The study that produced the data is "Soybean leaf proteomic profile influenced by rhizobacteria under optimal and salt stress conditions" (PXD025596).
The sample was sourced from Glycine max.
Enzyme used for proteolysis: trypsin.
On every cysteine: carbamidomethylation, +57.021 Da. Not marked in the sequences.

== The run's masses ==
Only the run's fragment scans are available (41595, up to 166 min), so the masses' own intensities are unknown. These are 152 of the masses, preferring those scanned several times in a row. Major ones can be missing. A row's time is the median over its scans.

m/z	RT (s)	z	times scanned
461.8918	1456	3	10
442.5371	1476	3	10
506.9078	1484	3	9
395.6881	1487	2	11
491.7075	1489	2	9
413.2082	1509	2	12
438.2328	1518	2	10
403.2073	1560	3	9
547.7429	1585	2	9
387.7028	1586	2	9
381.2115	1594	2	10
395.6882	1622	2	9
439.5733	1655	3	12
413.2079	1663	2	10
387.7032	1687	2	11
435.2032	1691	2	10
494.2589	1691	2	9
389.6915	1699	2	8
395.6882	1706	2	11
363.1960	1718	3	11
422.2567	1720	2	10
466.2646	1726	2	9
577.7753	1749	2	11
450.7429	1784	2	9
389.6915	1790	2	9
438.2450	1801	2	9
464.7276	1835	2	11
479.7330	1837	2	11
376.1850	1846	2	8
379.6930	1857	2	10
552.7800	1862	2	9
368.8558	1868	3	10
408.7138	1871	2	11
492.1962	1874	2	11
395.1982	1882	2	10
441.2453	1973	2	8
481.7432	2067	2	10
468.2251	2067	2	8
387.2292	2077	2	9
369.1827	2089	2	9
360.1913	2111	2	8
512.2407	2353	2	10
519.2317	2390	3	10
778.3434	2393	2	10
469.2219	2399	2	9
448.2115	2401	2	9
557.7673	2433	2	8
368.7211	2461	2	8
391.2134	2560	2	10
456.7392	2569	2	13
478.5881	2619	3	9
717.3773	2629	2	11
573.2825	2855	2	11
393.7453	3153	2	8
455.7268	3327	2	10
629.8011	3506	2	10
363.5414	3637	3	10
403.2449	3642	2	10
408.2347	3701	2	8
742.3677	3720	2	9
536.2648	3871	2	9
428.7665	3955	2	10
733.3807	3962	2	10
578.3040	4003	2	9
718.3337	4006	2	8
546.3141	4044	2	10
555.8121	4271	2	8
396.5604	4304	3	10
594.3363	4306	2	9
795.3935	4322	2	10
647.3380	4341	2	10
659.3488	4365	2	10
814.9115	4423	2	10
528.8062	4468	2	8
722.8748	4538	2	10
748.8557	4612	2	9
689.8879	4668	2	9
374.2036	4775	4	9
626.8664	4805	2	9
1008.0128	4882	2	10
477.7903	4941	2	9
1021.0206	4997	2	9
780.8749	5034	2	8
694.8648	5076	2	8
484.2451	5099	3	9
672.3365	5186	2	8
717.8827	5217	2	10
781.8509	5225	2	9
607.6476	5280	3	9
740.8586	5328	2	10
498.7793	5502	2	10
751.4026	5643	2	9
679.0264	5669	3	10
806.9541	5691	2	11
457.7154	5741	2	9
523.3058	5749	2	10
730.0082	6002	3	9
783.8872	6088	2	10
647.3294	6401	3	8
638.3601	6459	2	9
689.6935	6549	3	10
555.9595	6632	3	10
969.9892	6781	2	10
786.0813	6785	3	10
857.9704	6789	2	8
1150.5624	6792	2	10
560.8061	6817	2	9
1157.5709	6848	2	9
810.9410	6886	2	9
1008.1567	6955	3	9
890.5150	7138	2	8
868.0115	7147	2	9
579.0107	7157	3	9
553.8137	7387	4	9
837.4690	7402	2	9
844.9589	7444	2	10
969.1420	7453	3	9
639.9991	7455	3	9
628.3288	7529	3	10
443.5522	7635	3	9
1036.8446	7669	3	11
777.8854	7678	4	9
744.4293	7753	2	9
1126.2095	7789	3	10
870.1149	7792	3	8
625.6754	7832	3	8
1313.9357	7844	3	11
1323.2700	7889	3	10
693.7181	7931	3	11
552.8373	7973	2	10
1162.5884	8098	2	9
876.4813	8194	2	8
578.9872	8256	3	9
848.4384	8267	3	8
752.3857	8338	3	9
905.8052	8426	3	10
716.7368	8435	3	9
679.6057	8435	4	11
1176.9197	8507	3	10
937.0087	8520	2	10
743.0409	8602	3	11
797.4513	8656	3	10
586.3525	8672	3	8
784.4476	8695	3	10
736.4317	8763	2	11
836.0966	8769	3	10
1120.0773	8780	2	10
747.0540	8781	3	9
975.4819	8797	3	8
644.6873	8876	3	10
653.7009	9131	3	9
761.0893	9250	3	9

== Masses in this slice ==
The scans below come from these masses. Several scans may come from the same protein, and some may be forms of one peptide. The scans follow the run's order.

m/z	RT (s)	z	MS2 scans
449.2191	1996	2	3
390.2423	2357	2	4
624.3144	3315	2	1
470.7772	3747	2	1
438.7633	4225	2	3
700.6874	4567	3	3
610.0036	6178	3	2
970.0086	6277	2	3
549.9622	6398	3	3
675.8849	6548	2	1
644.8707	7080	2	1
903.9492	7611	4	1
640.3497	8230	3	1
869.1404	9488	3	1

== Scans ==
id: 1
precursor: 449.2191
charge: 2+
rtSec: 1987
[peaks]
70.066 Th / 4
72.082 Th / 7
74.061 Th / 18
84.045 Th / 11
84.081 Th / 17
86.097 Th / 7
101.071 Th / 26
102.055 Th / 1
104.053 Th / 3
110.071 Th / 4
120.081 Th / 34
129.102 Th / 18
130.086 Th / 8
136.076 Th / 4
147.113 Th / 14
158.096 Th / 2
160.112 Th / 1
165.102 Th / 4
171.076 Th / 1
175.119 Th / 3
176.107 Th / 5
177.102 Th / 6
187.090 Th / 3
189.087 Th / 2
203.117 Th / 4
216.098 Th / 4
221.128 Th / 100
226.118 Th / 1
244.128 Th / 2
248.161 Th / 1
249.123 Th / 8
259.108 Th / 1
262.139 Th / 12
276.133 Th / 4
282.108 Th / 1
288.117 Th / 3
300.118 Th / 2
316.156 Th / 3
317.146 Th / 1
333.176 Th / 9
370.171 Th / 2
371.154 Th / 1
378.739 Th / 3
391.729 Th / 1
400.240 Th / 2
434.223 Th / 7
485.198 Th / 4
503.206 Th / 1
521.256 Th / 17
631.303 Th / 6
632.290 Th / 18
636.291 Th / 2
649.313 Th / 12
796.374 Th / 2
Fragment assignments: a1 74.06 | imm. Q-NH3 84.05 | imm. K-NH3 84.08 | imm. Q 101.07 | imm. F 120.08 | y1-H2O 129.10 | y1-NH3 130.09 | y1 147.11 | int ST-H2O 171.08 | int ST 189.09 | int QS 216.10 | a2 221.13 | y2-H2O 244.13 | b2 249.12 | y2 262.14 | int FQ 276.13 | int TAD 288.12 | int QST 317.15 | y3 333.18 | y4 434.22 | y5 521.26 | y6-H2O 631.30 | y6-NH3 632.29 | b6 636.29 | y6 649.31 | y7 796.37
Peptide call: TFQSTADK (0.99)
Protein: FAS1 domain-containing protein (LOC100780407, I1N3G2)

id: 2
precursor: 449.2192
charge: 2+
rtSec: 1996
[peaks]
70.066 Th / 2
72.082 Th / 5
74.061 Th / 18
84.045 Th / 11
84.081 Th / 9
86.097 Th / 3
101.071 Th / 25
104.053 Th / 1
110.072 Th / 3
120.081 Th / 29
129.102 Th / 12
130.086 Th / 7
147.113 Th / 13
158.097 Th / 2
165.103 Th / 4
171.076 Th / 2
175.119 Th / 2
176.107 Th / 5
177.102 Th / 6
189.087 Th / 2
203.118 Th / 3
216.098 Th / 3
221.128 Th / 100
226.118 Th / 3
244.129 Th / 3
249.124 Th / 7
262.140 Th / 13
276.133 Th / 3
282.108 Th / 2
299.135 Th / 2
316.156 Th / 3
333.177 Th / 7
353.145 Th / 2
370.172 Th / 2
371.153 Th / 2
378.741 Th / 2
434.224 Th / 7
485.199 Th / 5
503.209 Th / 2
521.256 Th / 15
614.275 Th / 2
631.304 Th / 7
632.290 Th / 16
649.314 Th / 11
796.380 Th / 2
The same precursor as scan 1 and at about the same time. Recurring here: scan 1's b2, y1, y2, y3, y4, y5, y6 and y7.
Fragment assignments: a1 74.06 | imm. Q-NH3 84.05 | imm. K-NH3 84.08 | imm. Q 101.07 | imm. F 120.08 | y1-H2O 129.10 | y1-NH3 130.09 | y1 147.11 | int ST-H2O 171.08 | int ST 189.09 | int QS 216.10 | a2 221.13 | y2-H2O 244.13 | b2 249.12 | y2 262.14 | int FQ 276.13 | y3 333.18 | y4 434.22 | y5 521.26 | y6-H2O 631.30 | y6-NH3 632.29 | y6 649.31 | y7 796.38
Peptide call: TFQSTADK (0.99)
Protein: FAS1 domain-containing protein (LOC100780407, I1N3G2)

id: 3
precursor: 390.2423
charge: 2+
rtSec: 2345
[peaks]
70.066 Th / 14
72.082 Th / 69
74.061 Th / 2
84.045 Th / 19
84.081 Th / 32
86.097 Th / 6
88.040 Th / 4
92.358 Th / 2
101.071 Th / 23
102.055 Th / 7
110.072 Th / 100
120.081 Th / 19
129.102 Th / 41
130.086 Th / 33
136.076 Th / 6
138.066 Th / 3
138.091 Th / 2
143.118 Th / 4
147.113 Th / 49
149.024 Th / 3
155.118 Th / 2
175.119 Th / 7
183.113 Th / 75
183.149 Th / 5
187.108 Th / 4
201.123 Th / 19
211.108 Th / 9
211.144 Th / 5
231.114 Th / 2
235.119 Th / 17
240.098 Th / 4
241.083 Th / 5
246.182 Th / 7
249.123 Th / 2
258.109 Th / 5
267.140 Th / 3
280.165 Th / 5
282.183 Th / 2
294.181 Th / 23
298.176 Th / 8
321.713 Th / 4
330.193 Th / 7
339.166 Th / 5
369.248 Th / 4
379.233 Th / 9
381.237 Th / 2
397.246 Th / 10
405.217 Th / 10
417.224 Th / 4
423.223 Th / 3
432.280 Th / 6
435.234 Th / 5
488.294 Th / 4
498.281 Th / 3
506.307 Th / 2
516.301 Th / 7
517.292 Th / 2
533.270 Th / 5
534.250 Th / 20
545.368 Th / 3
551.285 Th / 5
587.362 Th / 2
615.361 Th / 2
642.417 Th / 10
Fragment assignments: imm. P 70.07 | imm. V 72.08 | imm. K-NH3 84.08 | imm. L/I 86.10 | imm. H 110.07 | y1-H2O 129.10 | y1-NH3 130.09 | y1 147.11 | int LS-H2O 183.11 | int PL-CO 183.15 | int SV 187.11 | int LS 201.12 | int PL 211.14 | b2 235.12 | y2 246.18 | int PLS-H2O 280.17 | int PLS 298.18 | y6 2+ 321.71 | b3-H2O 330.19 | precursor-H2O 2+ 381.24 | int PLSV 397.25 | b4-H2O 417.22 | y4 432.28 | b4 435.23 | y5 545.37 | b6-H2O 615.36 | y6 642.42
Peptide call: HPLSVVK (0.99)
Protein: FAS1 domain-containing protein (LOC100780407, I1N3G2)

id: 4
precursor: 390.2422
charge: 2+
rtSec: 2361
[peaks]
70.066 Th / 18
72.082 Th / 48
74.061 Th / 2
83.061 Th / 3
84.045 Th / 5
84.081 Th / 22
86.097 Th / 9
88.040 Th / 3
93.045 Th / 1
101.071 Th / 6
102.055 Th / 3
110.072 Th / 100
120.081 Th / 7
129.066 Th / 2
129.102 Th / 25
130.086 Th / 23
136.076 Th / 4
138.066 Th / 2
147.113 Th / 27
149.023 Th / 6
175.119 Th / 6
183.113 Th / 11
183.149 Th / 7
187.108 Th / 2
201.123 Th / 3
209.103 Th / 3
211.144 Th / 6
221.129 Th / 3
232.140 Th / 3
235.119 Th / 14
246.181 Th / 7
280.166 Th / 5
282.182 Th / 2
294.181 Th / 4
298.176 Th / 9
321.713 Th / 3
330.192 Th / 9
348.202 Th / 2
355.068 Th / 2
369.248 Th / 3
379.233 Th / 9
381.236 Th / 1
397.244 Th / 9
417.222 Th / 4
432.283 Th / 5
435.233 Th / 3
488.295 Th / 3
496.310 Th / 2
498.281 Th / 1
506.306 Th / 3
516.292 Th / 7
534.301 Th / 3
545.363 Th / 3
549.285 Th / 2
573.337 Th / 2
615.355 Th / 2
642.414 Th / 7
Same precursor as scan 3 and at about the same time. Recurring here: that scan's b2, b4, y1, y2, y4, y5, y6 and y6 2+.
Fragment assignments: imm. P 70.07 | imm. V 72.08 | imm. K-NH3 84.08 | imm. L/I 86.10 | imm. H 110.07 | y1-H2O 129.10 | y1-NH3 130.09 | y1 147.11 | int LS-H2O 183.11 | int PL-CO 183.15 | int SV 187.11 | int LS 201.12 | int PL 211.14 | b2 235.12 | y2 246.18 | int PLS-H2O 280.17 | int PLS 298.18 | y6 2+ 321.71 | b3-H2O 330.19 | b3 348.20 | precursor-H2O 2+ 381.24 | int PLSV 397.24 | b4-H2O 417.22 | y4 432.28 | b4 435.23 | int PLSVV 496.31 | a5 506.31 | b5-H2O 516.29 | b5 534.30 | y5 545.36 | b6-H2O 615.36 | y6 642.41
Peptide call: HPLSVVK (0.99)
Protein: FAS1 domain-containing protein (LOC100780407, I1N3G2)

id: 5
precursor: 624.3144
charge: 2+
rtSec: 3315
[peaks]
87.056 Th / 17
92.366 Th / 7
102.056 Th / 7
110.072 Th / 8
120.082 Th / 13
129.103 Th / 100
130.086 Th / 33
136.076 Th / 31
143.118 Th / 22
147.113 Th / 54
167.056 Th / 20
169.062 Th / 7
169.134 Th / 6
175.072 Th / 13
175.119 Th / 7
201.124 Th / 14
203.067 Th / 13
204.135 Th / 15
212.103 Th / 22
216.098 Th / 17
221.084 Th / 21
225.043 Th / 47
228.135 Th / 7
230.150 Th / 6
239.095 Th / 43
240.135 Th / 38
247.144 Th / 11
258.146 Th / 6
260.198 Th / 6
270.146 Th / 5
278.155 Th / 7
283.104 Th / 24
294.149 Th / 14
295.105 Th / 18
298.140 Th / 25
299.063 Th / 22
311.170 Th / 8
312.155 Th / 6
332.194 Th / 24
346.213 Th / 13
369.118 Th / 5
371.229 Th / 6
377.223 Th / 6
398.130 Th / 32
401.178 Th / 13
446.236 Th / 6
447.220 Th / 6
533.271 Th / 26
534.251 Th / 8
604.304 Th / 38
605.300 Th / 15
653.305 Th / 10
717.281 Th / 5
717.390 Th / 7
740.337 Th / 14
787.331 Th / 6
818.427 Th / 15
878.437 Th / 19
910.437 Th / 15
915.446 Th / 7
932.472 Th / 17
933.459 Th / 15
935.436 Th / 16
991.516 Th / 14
Fragment assignments: imm. N 87.06 | y1-H2O 129.10 | y1-NH3 130.09 | y1 147.11 | a2 175.07 | b2 203.07 | y2 204.14 | y3-NH3 258.15 | b3-H2O 298.14 | y4 332.19 | y5 446.24 | y6 533.27 | y7 604.30 | y8 717.39 | y9 818.43 | y10-NH3 915.45 | y10 932.47
Peptide call: DSINTLASNGAGK (0.99)
Protein: FAS1 domain-containing protein (LOC100780407, I1N3G2)

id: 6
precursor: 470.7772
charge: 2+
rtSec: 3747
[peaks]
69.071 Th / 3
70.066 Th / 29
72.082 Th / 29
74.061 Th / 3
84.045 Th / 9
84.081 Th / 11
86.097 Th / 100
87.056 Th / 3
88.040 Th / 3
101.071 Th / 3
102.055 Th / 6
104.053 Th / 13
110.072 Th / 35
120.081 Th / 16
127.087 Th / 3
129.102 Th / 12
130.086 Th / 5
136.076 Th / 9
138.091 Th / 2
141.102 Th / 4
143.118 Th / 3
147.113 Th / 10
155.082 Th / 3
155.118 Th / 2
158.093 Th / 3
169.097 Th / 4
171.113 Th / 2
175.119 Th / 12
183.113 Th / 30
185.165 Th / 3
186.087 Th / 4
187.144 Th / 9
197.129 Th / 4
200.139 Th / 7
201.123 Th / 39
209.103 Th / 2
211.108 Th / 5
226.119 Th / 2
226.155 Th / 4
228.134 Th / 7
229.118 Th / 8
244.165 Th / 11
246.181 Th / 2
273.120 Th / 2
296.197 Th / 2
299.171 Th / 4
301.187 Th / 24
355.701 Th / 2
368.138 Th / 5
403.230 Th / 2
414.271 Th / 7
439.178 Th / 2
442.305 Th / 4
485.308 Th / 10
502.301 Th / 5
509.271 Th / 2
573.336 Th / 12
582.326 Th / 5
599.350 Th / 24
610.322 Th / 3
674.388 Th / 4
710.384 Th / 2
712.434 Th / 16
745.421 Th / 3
Fragment assignments: imm. P 70.07 | imm. V 72.08 | imm. E-H2O 84.05 | imm. K-NH3 84.08 | imm. L/I 86.10 | imm. N 87.06 | a1 102.06 | int GP-CO 127.09 | y1-H2O 129.10 | y1-NH3 130.09 | int LG-CO 143.12 | y1 147.11 | int GP 155.08 | int NA-CO 158.09 | int LG 171.11 | int NA 186.09 | int IN-CO 200.14 | a2 201.12 | b2-H2O 211.11 | y2-H2O 226.16 | int IN 228.13 | b2 229.12 | y2 244.17 | int INA 299.17 | y3 301.19 | y4 414.27 | y5 485.31 | b5-H2O 509.27 | y6-NH3 582.33 | y6 599.35 | y7 712.43
Peptide call: EVINALGPK (0.99)
Protein: glyoxylate reductase (NADP(+)) (LOC100779623, I1KGN9)

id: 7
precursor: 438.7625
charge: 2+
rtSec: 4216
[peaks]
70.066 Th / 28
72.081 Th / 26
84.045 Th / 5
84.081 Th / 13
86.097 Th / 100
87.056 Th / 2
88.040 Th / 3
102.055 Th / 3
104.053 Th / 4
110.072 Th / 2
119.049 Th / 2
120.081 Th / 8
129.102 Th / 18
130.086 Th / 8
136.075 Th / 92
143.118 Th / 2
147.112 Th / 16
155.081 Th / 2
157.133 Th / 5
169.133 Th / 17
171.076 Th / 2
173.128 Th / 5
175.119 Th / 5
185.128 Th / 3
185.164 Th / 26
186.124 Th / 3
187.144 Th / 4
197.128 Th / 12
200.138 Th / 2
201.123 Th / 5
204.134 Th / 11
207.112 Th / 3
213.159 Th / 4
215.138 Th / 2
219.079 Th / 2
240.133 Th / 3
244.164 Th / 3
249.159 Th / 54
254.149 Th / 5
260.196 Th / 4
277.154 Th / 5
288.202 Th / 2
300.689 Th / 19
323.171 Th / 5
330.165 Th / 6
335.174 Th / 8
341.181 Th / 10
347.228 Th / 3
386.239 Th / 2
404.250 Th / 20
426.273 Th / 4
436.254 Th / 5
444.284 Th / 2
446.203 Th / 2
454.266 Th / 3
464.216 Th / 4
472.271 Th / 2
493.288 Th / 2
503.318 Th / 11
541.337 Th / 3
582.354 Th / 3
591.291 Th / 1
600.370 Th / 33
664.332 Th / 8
Fragment assignments: imm. P 70.07 | imm. V 72.08 | imm. K-NH3 84.08 | imm. L/I 86.10 | y1-H2O 129.10 | y1-NH3 130.09 | imm. Y 136.08 | y1 147.11 | int PV-CO 169.13 | int SL-CO 173.13 | int PV 197.13 | int SL 201.12 | a2 249.16 | int PVG 254.15 | y2 260.20 | b2 277.15 | y6 2+ 300.69 | int PVGS 341.18 | y3 347.23 | y4-H2O 386.24 | y4 404.25 | int PVGSL 454.27 | y5 503.32 | y6-H2O 582.35 | y6 600.37
Peptide call: YLPVGSLK (0.99)
Protein: FAS1 domain-containing protein (LOC100780407, I1N3G2)

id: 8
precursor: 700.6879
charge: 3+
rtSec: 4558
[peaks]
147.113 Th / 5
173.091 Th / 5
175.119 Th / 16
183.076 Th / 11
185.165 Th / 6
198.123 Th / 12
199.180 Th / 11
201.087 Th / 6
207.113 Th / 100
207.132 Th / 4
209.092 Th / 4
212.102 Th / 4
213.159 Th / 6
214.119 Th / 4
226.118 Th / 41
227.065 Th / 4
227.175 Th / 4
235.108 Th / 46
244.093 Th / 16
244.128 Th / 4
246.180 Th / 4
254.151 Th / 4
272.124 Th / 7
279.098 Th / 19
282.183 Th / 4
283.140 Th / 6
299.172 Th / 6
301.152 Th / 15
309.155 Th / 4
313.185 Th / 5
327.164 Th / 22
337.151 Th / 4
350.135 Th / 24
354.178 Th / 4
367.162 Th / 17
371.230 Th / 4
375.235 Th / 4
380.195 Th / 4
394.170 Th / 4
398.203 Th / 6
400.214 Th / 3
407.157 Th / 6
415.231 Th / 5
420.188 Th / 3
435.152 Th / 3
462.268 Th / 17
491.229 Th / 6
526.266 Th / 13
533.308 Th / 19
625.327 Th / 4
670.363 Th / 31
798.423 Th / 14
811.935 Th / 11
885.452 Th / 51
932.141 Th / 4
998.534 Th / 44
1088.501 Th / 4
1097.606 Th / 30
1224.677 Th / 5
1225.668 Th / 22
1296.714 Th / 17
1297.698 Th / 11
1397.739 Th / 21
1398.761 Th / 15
Fragment assignments: int TA 173.09 | y1 175.12 | int VL-CO 185.17 | int QP-CO 198.12 | a2 207.11 | int VL 213.16 | int QP 226.12 | b2 235.11 | int DQ 244.09 | int YD 279.10 | int QTA-H2O 283.14 | int AQV 299.17 | int QTA 301.15 | int PQT-H2O 309.16 | int PQT 327.16 | b3 350.14 | int QPQ 354.18 | y3 375.24 | int PQTA 398.20 | int YDQ 407.16 | y4 462.27 | int PQTAQ 526.27 | y5 533.31 | int PQTAQV 625.33 | y6 670.36 | y7 798.42 | y15 2+ 811.94 | y8 885.45 | y9 998.53 | y10 1097.61 | y11 1225.67 | y12 1296.71 | y13 1397.74
Peptide call: AYDQPQTAQVLSQHASSIR (0.99)
Protein: glyoxylate reductase (NADP(+)) (LOC100779623, I1KGN9)

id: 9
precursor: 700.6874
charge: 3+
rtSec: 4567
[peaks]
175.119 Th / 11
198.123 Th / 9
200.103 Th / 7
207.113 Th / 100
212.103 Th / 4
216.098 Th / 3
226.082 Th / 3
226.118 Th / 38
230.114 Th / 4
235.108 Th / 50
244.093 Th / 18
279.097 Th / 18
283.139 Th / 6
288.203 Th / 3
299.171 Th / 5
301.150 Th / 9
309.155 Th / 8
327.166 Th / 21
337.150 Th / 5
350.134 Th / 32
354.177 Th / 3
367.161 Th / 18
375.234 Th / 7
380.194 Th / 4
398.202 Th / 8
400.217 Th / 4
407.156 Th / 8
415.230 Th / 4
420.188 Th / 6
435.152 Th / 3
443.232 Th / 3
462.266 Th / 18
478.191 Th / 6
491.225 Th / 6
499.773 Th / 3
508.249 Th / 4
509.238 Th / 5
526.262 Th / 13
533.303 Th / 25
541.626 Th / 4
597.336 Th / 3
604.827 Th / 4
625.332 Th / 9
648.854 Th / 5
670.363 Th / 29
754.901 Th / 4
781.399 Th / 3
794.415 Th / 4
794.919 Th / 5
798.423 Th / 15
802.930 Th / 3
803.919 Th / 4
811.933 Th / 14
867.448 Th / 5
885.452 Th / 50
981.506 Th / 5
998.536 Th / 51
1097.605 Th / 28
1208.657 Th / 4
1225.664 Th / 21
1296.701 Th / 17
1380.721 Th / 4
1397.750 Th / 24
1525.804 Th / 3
The same precursor as scan 8 and at about the same time. Recurring here: scan 8's y7, y8, y9, y10, y11, y12, y13 and y15 2+.
Fragment assignments: y1 175.12 | int QP-CO 198.12 | int AQ 200.10 | a2 207.11 | int QT-H2O 212.10 | int SQ 216.10 | int QP 226.12 | int QT 230.11 | b2 235.11 | int DQ 244.09 | int YD 279.10 | int QTA-H2O 283.14 | y2 288.20 | int AQV 299.17 | int QTA 301.15 | int PQT-H2O 309.16 | int PQT 327.17 | b3 350.13 | int QPQ 354.18 | y3 375.23 | int PQTA 398.20 | int TAQV 400.22 | int YDQ 407.16 | y8 2+ 443.23 | y4 462.27 | b4 478.19 | y9 2+ 499.77 | int PQTAQ 526.26 | y5 533.30 | y11-NH3 2+ 604.83 | int PQTAQV 625.33 | y12 2+ 648.85 | y6 670.36 | y14-NH3 2+ 754.90 | y7-NH3 781.40 | y7 798.42 | y15-H2O 2+ 802.93 | y15 2+ 811.93 | y8-H2O 867.45 | y8 885.45 | y9-NH3 981.51 | y9 998.54 | y10 1097.61 | y11 1225.66 | y12 1296.70 | y13-NH3 1380.72 | y13 1397.75 | y14 1525.80
Peptide call: AYDQPQTAQVLSQHASSIR (0.99)
Protein: glyoxylate reductase (NADP(+)) (LOC100779623, I1KGN9)

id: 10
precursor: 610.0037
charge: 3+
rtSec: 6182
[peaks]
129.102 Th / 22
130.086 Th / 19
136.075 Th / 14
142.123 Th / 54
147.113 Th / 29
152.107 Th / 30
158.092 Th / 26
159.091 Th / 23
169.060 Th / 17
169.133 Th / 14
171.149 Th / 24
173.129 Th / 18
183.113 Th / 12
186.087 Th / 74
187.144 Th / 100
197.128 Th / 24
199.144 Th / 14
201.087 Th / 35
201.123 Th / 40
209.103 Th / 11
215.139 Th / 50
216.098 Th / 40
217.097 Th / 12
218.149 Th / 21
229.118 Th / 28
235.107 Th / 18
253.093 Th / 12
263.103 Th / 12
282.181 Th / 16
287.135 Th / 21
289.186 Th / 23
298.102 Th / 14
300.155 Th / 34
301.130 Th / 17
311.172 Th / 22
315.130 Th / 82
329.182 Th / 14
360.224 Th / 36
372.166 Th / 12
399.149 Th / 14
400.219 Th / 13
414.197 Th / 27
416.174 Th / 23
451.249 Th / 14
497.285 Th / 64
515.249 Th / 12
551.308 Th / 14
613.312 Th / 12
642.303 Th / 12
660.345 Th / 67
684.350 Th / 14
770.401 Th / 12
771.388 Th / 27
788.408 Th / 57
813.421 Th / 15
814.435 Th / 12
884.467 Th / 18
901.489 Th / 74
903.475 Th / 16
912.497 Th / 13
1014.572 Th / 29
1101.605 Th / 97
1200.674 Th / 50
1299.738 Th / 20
Fragment assignments: y1-H2O 129.10 | y1-NH3 130.09 | imm. Y 136.08 | y1 147.11 | int NA-CO 158.09 | int VV-CO 171.15 | int NA 186.09 | a2 187.14 | b2-H2O 197.13 | int VV 199.14 | int AE 201.09 | y2-NH3 201.12 | int HA 209.10 | b2 215.14 | int TN 216.10 | y2 218.15 | int EV 229.12 | int TNA 287.14 | y3 289.19 | int AEV 300.16 | int YH 301.13 | b3-H2O 311.17 | int NAE 315.13 | b3 329.18 | y4 360.22 | int YHA 372.17 | b4 400.22 | int NAEV 414.20 | y8 2+ 451.25 | y5 497.29 | y10 2+ 551.31 | y6 660.35 | y7-NH3 771.39 | y7 788.41 | b8 814.44 | y8-NH3 884.47 | y8 901.49 | y9 1014.57 | y10 1101.61 | y11 1200.67 | y12 1299.74
Peptide call: LTNAEVVSLLQYHAAAK (0.99)
Protein: FAS1 domain-containing protein (LOC100780407, I1N3G2)

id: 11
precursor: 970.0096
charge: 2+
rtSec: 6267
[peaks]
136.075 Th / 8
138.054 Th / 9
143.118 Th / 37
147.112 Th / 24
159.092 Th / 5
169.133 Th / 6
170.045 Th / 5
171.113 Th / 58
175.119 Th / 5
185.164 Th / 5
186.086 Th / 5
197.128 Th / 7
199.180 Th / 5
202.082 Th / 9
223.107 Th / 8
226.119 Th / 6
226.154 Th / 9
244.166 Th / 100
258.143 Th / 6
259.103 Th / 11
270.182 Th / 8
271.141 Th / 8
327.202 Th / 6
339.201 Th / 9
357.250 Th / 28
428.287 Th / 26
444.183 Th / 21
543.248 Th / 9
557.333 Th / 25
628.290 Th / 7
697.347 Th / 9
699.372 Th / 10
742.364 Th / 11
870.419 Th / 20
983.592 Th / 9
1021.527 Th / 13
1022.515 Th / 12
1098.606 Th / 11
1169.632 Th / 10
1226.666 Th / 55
Fragment assignments: a2 143.12 | y1 147.11 | b2 171.11 | int NA 186.09 | int NS 202.08 | y2-H2O 226.15 | y2 244.17 | int GNS 259.10 | b3 270.18 | int VGN 271.14 | b4 327.20 | y3 357.25 | y4 428.29 | y5 557.33 | y10 1098.61 | y11 1169.63 | y12 1226.67
Peptide call: AVVGNSNAGADAELIEALPK (0.99)
Protein: glyoxylate reductase (NADP(+)) (LOC100779623, I1KGN9)

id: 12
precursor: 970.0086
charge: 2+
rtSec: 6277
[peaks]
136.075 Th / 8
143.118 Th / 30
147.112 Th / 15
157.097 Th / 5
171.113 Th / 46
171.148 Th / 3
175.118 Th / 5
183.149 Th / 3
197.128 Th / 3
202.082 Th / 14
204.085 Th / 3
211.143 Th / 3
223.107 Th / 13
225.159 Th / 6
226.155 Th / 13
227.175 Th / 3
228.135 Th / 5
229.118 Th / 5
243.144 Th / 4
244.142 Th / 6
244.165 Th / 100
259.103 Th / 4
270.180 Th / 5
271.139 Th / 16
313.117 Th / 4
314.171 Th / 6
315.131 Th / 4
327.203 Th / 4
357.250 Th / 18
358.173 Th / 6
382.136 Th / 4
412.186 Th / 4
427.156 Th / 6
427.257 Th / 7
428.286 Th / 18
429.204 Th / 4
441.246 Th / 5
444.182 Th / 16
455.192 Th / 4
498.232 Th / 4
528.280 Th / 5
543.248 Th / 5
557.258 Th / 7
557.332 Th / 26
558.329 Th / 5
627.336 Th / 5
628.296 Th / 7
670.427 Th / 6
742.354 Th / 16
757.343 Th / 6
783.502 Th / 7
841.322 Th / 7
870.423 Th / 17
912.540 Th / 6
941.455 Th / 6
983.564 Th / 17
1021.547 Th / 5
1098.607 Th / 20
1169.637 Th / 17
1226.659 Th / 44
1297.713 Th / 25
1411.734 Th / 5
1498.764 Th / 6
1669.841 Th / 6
The same precursor as scan 11 and at about the same time. Shared peaks include scan 11's y1, y2, y3, y4, y5, y10, y11 and y12.
Fragment assignments: a2 143.12 | y1 147.11 | int VG 157.10 | b2 171.11 | int LP-CO 183.15 | int NS 202.08 | int LP 211.14 | y2-H2O 226.16 | int LI 227.18 | y2 244.17 | int GNS 259.10 | b3 270.18 | int VGN 271.14 | int AEL 314.17 | int AGAD 315.13 | b4 327.20 | y3 357.25 | int VGNS 358.17 | int AELI 427.26 | y4 428.29 | b5 441.25 | b6 528.28 | y5 557.33 | y6 670.43 | y7 783.50 | y8 912.54 | y9 983.56 | y10 1098.61 | y11 1169.64 | y12 1226.66 | y13 1297.71 | y14 1411.73 | y15 1498.76 | y17 1669.84
Peptide call: AVVGNSNAGADAELIEALPK (0.99)
Protein: glyoxylate reductase (NADP(+)) (LOC100779623, I1KGN9)

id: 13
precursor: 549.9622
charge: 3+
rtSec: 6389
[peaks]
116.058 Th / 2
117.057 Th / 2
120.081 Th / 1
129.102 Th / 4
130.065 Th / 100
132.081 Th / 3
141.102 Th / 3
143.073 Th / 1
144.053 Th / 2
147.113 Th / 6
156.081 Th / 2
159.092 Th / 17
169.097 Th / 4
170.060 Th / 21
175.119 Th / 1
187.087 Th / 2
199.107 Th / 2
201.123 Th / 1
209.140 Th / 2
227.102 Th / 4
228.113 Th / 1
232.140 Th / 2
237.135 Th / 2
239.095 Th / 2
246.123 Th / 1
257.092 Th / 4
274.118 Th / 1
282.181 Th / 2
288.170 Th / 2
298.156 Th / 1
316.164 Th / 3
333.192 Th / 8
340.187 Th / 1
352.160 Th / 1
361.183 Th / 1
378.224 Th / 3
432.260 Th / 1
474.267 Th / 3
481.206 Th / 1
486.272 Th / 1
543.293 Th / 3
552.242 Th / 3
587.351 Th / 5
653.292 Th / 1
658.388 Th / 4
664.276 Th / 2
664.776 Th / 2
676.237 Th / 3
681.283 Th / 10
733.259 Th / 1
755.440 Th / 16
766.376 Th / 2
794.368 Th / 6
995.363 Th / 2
Fragment assignments: y1 175.12 | a2 209.14 | y2 232.14 | b2 237.14 | int PAL 282.18 | b3 352.16 | y3 361.18 | y7 2+ 378.22 | y4 474.27 | b4 481.21 | b5 552.24 | y5 587.35 | a6 653.29 | y6 658.39 | b6 681.28 | y7 755.44 | a7 766.38 | b7 794.37
Peptide call: HVDEAELVPALLEGR (0.99)
Protein: glyoxylate reductase (NADP(+)) (LOC100779623, I1KGN9)

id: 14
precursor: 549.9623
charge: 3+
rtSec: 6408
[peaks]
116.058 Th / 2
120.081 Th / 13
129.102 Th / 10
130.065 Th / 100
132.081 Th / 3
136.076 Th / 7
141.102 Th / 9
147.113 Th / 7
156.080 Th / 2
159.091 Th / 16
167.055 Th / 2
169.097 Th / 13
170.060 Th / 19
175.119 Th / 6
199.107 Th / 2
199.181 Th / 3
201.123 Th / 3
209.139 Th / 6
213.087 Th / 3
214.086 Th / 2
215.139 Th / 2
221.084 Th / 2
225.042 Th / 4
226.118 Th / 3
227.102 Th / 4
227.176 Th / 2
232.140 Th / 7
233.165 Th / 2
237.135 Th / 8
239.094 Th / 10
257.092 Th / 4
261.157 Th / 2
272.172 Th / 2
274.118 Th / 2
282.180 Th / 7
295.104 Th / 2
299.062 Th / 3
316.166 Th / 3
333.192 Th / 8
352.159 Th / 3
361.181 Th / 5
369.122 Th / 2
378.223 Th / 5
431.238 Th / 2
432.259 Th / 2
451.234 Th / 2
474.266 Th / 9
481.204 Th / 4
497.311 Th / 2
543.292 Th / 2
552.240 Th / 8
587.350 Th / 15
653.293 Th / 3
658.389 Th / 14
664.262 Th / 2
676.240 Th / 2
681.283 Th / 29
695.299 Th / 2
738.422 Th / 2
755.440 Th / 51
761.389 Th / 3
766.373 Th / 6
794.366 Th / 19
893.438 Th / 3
Same precursor as scan 13 and at about the same time. Shared peaks include that scan's y1, y2, y3, y4, y5, y6, y7 and y7 2+.
Fragment assignments: y1 175.12 | a2 209.14 | y2 232.14 | b2 237.14 | int PAL 282.18 | b3 352.16 | y3 361.18 | y7 2+ 378.22 | y4 474.27 | b4 481.20 | b5 552.24 | y5 587.35 | y6 658.39 | b6 681.28 | y7 755.44 | a7 766.37 | b7 794.37 | b8 893.44
Peptide call: HVDEAELVPALLEGR (0.99)
Protein: glyoxylate reductase (NADP(+)) (LOC100779623, I1KGN9)

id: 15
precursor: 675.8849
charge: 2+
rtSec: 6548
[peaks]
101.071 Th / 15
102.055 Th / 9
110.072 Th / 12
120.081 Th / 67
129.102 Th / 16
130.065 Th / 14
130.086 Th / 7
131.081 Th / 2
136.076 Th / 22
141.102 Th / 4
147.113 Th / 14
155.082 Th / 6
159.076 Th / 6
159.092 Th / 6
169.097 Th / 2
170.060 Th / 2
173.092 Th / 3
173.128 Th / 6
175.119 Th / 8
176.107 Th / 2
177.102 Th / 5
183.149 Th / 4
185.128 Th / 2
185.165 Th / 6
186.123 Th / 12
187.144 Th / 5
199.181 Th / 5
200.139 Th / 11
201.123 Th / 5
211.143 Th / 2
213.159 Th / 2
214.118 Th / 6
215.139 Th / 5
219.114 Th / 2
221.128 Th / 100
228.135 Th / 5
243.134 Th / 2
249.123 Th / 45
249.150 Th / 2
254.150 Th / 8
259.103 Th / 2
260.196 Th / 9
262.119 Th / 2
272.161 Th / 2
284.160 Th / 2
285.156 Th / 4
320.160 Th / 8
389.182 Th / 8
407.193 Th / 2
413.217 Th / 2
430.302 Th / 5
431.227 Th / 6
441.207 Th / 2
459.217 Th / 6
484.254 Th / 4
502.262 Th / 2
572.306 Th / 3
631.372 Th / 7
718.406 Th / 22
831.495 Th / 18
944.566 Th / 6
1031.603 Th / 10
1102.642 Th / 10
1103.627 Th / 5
Fragment assignments: imm. F 120.08 | y1-H2O 129.10 | y1-NH3 130.09 | int AS-CO 131.08 | y1 147.11 | int AS 159.08 | int SL-CO 173.13 | int SL 201.12 | int FA 219.11 | a2 221.13 | b2 249.12 | int ASL-H2O 254.15 | int SNG 259.10 | y2 260.20 | int ASL 272.16 | int NGL 285.16 | b3 320.16 | b4-H2O 389.18 | b4 407.19 | y4 430.30 | b5-H2O 502.26 | y6 631.37 | y7 718.41 | y8 831.50 | y9 944.57 | y10 1031.60 | y11 1102.64
Peptide call: TFASLISSNGLIK (0.99)
Protein: FAS1 domain-containing protein (LOC100780407, I1N3G2)

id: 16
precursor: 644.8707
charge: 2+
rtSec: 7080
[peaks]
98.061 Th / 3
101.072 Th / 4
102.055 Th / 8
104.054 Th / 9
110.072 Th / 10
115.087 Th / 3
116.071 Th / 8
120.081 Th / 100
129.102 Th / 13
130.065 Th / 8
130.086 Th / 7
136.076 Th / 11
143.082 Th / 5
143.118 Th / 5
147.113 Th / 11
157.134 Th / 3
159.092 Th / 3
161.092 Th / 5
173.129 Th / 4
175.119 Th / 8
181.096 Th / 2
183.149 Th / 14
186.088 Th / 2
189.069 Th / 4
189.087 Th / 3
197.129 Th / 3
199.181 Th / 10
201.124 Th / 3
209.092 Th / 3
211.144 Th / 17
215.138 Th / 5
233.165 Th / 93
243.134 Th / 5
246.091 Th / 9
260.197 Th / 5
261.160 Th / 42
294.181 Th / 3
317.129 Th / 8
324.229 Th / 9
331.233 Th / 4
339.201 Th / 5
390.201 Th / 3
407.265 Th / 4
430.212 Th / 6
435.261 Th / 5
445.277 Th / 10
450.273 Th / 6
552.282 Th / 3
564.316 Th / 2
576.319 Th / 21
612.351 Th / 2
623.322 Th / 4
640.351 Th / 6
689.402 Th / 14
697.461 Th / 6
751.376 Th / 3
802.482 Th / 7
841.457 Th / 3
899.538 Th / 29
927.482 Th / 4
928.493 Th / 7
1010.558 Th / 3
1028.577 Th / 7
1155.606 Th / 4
Fragment assignments: imm. E 102.06 | imm. M 104.05 | imm. F 120.08 | y1-H2O 129.10 | y1-NH3 130.09 | y1 147.11 | int PL-CO 183.15 | int NA 186.09 | int PL 211.14 | int LE-CO 215.14 | a2 233.17 | int LE 243.13 | int MN 246.09 | y2 260.20 | b2 261.16 | int MNA 317.13 | int PLI 324.23 | y3 331.23 | b3 390.20 | int IMNA 430.21 | y4 445.28 | y8 2+ 450.27 | y5 576.32 | int PLIMNA 640.35 | y6 689.40 | y7 802.48 | y8 899.54 | y9 1028.58
Peptide call: FLEPLIMNALK (0.99)
Protein: Thioesterase domain-containing protein (LOC100805426, I1JXU2)

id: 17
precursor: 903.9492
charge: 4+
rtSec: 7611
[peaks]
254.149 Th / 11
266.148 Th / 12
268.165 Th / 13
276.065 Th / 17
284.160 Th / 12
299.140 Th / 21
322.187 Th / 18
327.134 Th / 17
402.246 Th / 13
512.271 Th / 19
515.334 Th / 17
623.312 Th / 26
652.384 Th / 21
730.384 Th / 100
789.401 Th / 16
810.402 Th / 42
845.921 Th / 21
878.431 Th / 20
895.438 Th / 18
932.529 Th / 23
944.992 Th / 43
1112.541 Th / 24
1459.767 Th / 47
Fragment assignments: int PSV-H2O 266.15 | int CD 276.07 | int PSV 284.16 | a2 299.14 | b2 327.13 | y3 402.25 | int PSVVE 512.27 | y4 515.33 | y5 652.38 | y12 2+ 730.38 | y13 2+ 810.40 | y14 2+ 845.92 | y16 2+ 944.99 | y12 1459.77
Peptide call: YYPSVVELASNCDILVVACPLTEETHHIINR (0.90)
Protein: glyoxylate reductase (NADP(+)) (LOC100779623, I1KGN9)

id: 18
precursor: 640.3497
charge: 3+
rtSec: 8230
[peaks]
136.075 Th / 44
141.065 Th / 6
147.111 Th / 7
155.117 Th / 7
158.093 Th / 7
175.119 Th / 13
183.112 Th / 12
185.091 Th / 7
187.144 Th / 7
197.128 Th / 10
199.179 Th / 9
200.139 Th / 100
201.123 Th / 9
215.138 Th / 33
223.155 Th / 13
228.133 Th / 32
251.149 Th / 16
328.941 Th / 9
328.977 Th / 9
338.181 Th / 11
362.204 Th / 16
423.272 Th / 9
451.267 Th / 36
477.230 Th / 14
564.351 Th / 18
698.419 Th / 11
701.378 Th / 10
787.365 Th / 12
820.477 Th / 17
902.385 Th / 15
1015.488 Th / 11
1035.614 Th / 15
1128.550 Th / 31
Fragment assignments: imm. Y 136.08 | y1 147.11 | int LS-H2O 183.11 | a2 200.14 | int LS 201.12 | int LH-CO 223.16 | b2 228.13 | int LH 251.15 | int SLH 338.18 | y3 362.20 | int LSLH 451.27 | y4 477.23 | y6 787.37 | y7 902.39 | y8 1015.49 | y9 1128.55
Peptide call: NLLSLHILLDYFDNTK (0.99)
Protein: FAS1 domain-containing protein (LOC100780407, I1N3G2)

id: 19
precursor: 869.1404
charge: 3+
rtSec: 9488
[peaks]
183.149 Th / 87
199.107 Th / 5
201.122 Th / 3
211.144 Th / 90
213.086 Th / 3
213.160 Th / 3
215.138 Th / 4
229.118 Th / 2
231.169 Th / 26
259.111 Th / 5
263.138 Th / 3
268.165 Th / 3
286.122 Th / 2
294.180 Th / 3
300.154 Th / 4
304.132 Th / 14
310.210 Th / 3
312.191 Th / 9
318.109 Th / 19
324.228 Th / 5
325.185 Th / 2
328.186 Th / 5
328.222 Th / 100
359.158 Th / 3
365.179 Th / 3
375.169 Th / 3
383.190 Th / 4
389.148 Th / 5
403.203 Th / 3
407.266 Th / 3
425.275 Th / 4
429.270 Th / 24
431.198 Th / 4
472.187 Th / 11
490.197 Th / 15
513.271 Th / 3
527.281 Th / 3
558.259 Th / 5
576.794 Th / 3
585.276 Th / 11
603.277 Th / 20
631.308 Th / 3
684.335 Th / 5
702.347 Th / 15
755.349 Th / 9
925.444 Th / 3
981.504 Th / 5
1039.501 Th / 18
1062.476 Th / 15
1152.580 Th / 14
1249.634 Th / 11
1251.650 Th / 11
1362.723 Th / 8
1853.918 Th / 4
Fragment assignments: y2-H2O 213.16 | y2 231.17 | b3-H2O 286.12 | int LTP-H2O 294.18 | int ADL 300.15 | b3 304.13 | y3-H2O 310.21 | int LTP 312.19 | int MAD 318.11 | int PLL 324.23 | int NPL 325.19 | int DLV 328.19 | y3 328.22 | b4 375.17 | int AMAD 389.15 | int PLLT 425.28 | y4 429.27 | int MADL 431.20 | b5-H2O 472.19 | b5 490.20 | b6 603.28 | b7-H2O 684.34 | b7 702.35 | b18 1853.92
Peptide call: TAMADLVLGNLDAHFLGNPLLTPLV (0.90)
Protein: glyoxylate reductase (NADP(+)) (LOC100779623, I1KGN9)

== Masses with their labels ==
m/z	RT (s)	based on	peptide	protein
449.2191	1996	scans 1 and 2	TFQSTADK	FAS1 domain-containing protein (I1N3G2)
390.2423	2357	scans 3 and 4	HPLSVVK	FAS1 domain-containing protein (I1N3G2)
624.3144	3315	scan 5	DSINTLASNGAGK	FAS1 domain-containing protein (I1N3G2)
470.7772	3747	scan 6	EVINALGPK	glyoxylate reductase (NADP(+)) (I1KGN9)
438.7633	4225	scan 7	YLPVGSLK	FAS1 domain-containing protein (I1N3G2)
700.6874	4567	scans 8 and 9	AYDQPQTAQVLSQHASSIR	glyoxylate reductase (NADP(+)) (I1KGN9)
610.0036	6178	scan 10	LTNAEVVSLLQYHAAAK	FAS1 domain-containing protein (I1N3G2)
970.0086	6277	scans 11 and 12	AVVGNSNAGADAELIEALPK	glyoxylate reductase (NADP(+)) (I1KGN9)
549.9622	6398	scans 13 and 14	HVDEAELVPALLEGR	glyoxylate reductase (NADP(+)) (I1KGN9)
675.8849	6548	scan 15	TFASLISSNGLIK	FAS1 domain-containing protein (I1N3G2)
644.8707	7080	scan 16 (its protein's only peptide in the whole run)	FLEPLIMNALK	Thioesterase domain-containing protein (I1JXU2) (rests on one peptide)
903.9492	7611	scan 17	YYPSVVELASNCDILVVACPLTEETHHIINR	glyoxylate reductase (NADP(+)) (I1KGN9)
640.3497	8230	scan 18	NLLSLHILLDYFDNTK	FAS1 domain-containing protein (I1N3G2)
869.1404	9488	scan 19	TAMADLVLGNLDAHFLGNPLLTPLV	glyoxylate reductase (NADP(+)) (I1KGN9)

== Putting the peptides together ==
- Scans 1, 2, 3, 4, 5, 7, 10, 15 and 18: 7 peptides of FAS1 domain-containing protein (LOC100780407, I1N3G2). These scans cover residues 71-93, 194-214, 237-261 and 265-277 of its 416 residues.
- Scans 6, 8, 9, 11, 12, 13, 14, 17 and 19: 6 peptides of glyoxylate reductase (NADP(+)) (LOC100779623, I1KGN9). These scans cover residues 29-67, 185-224, 235-249 and 289-313 of its 313 residues.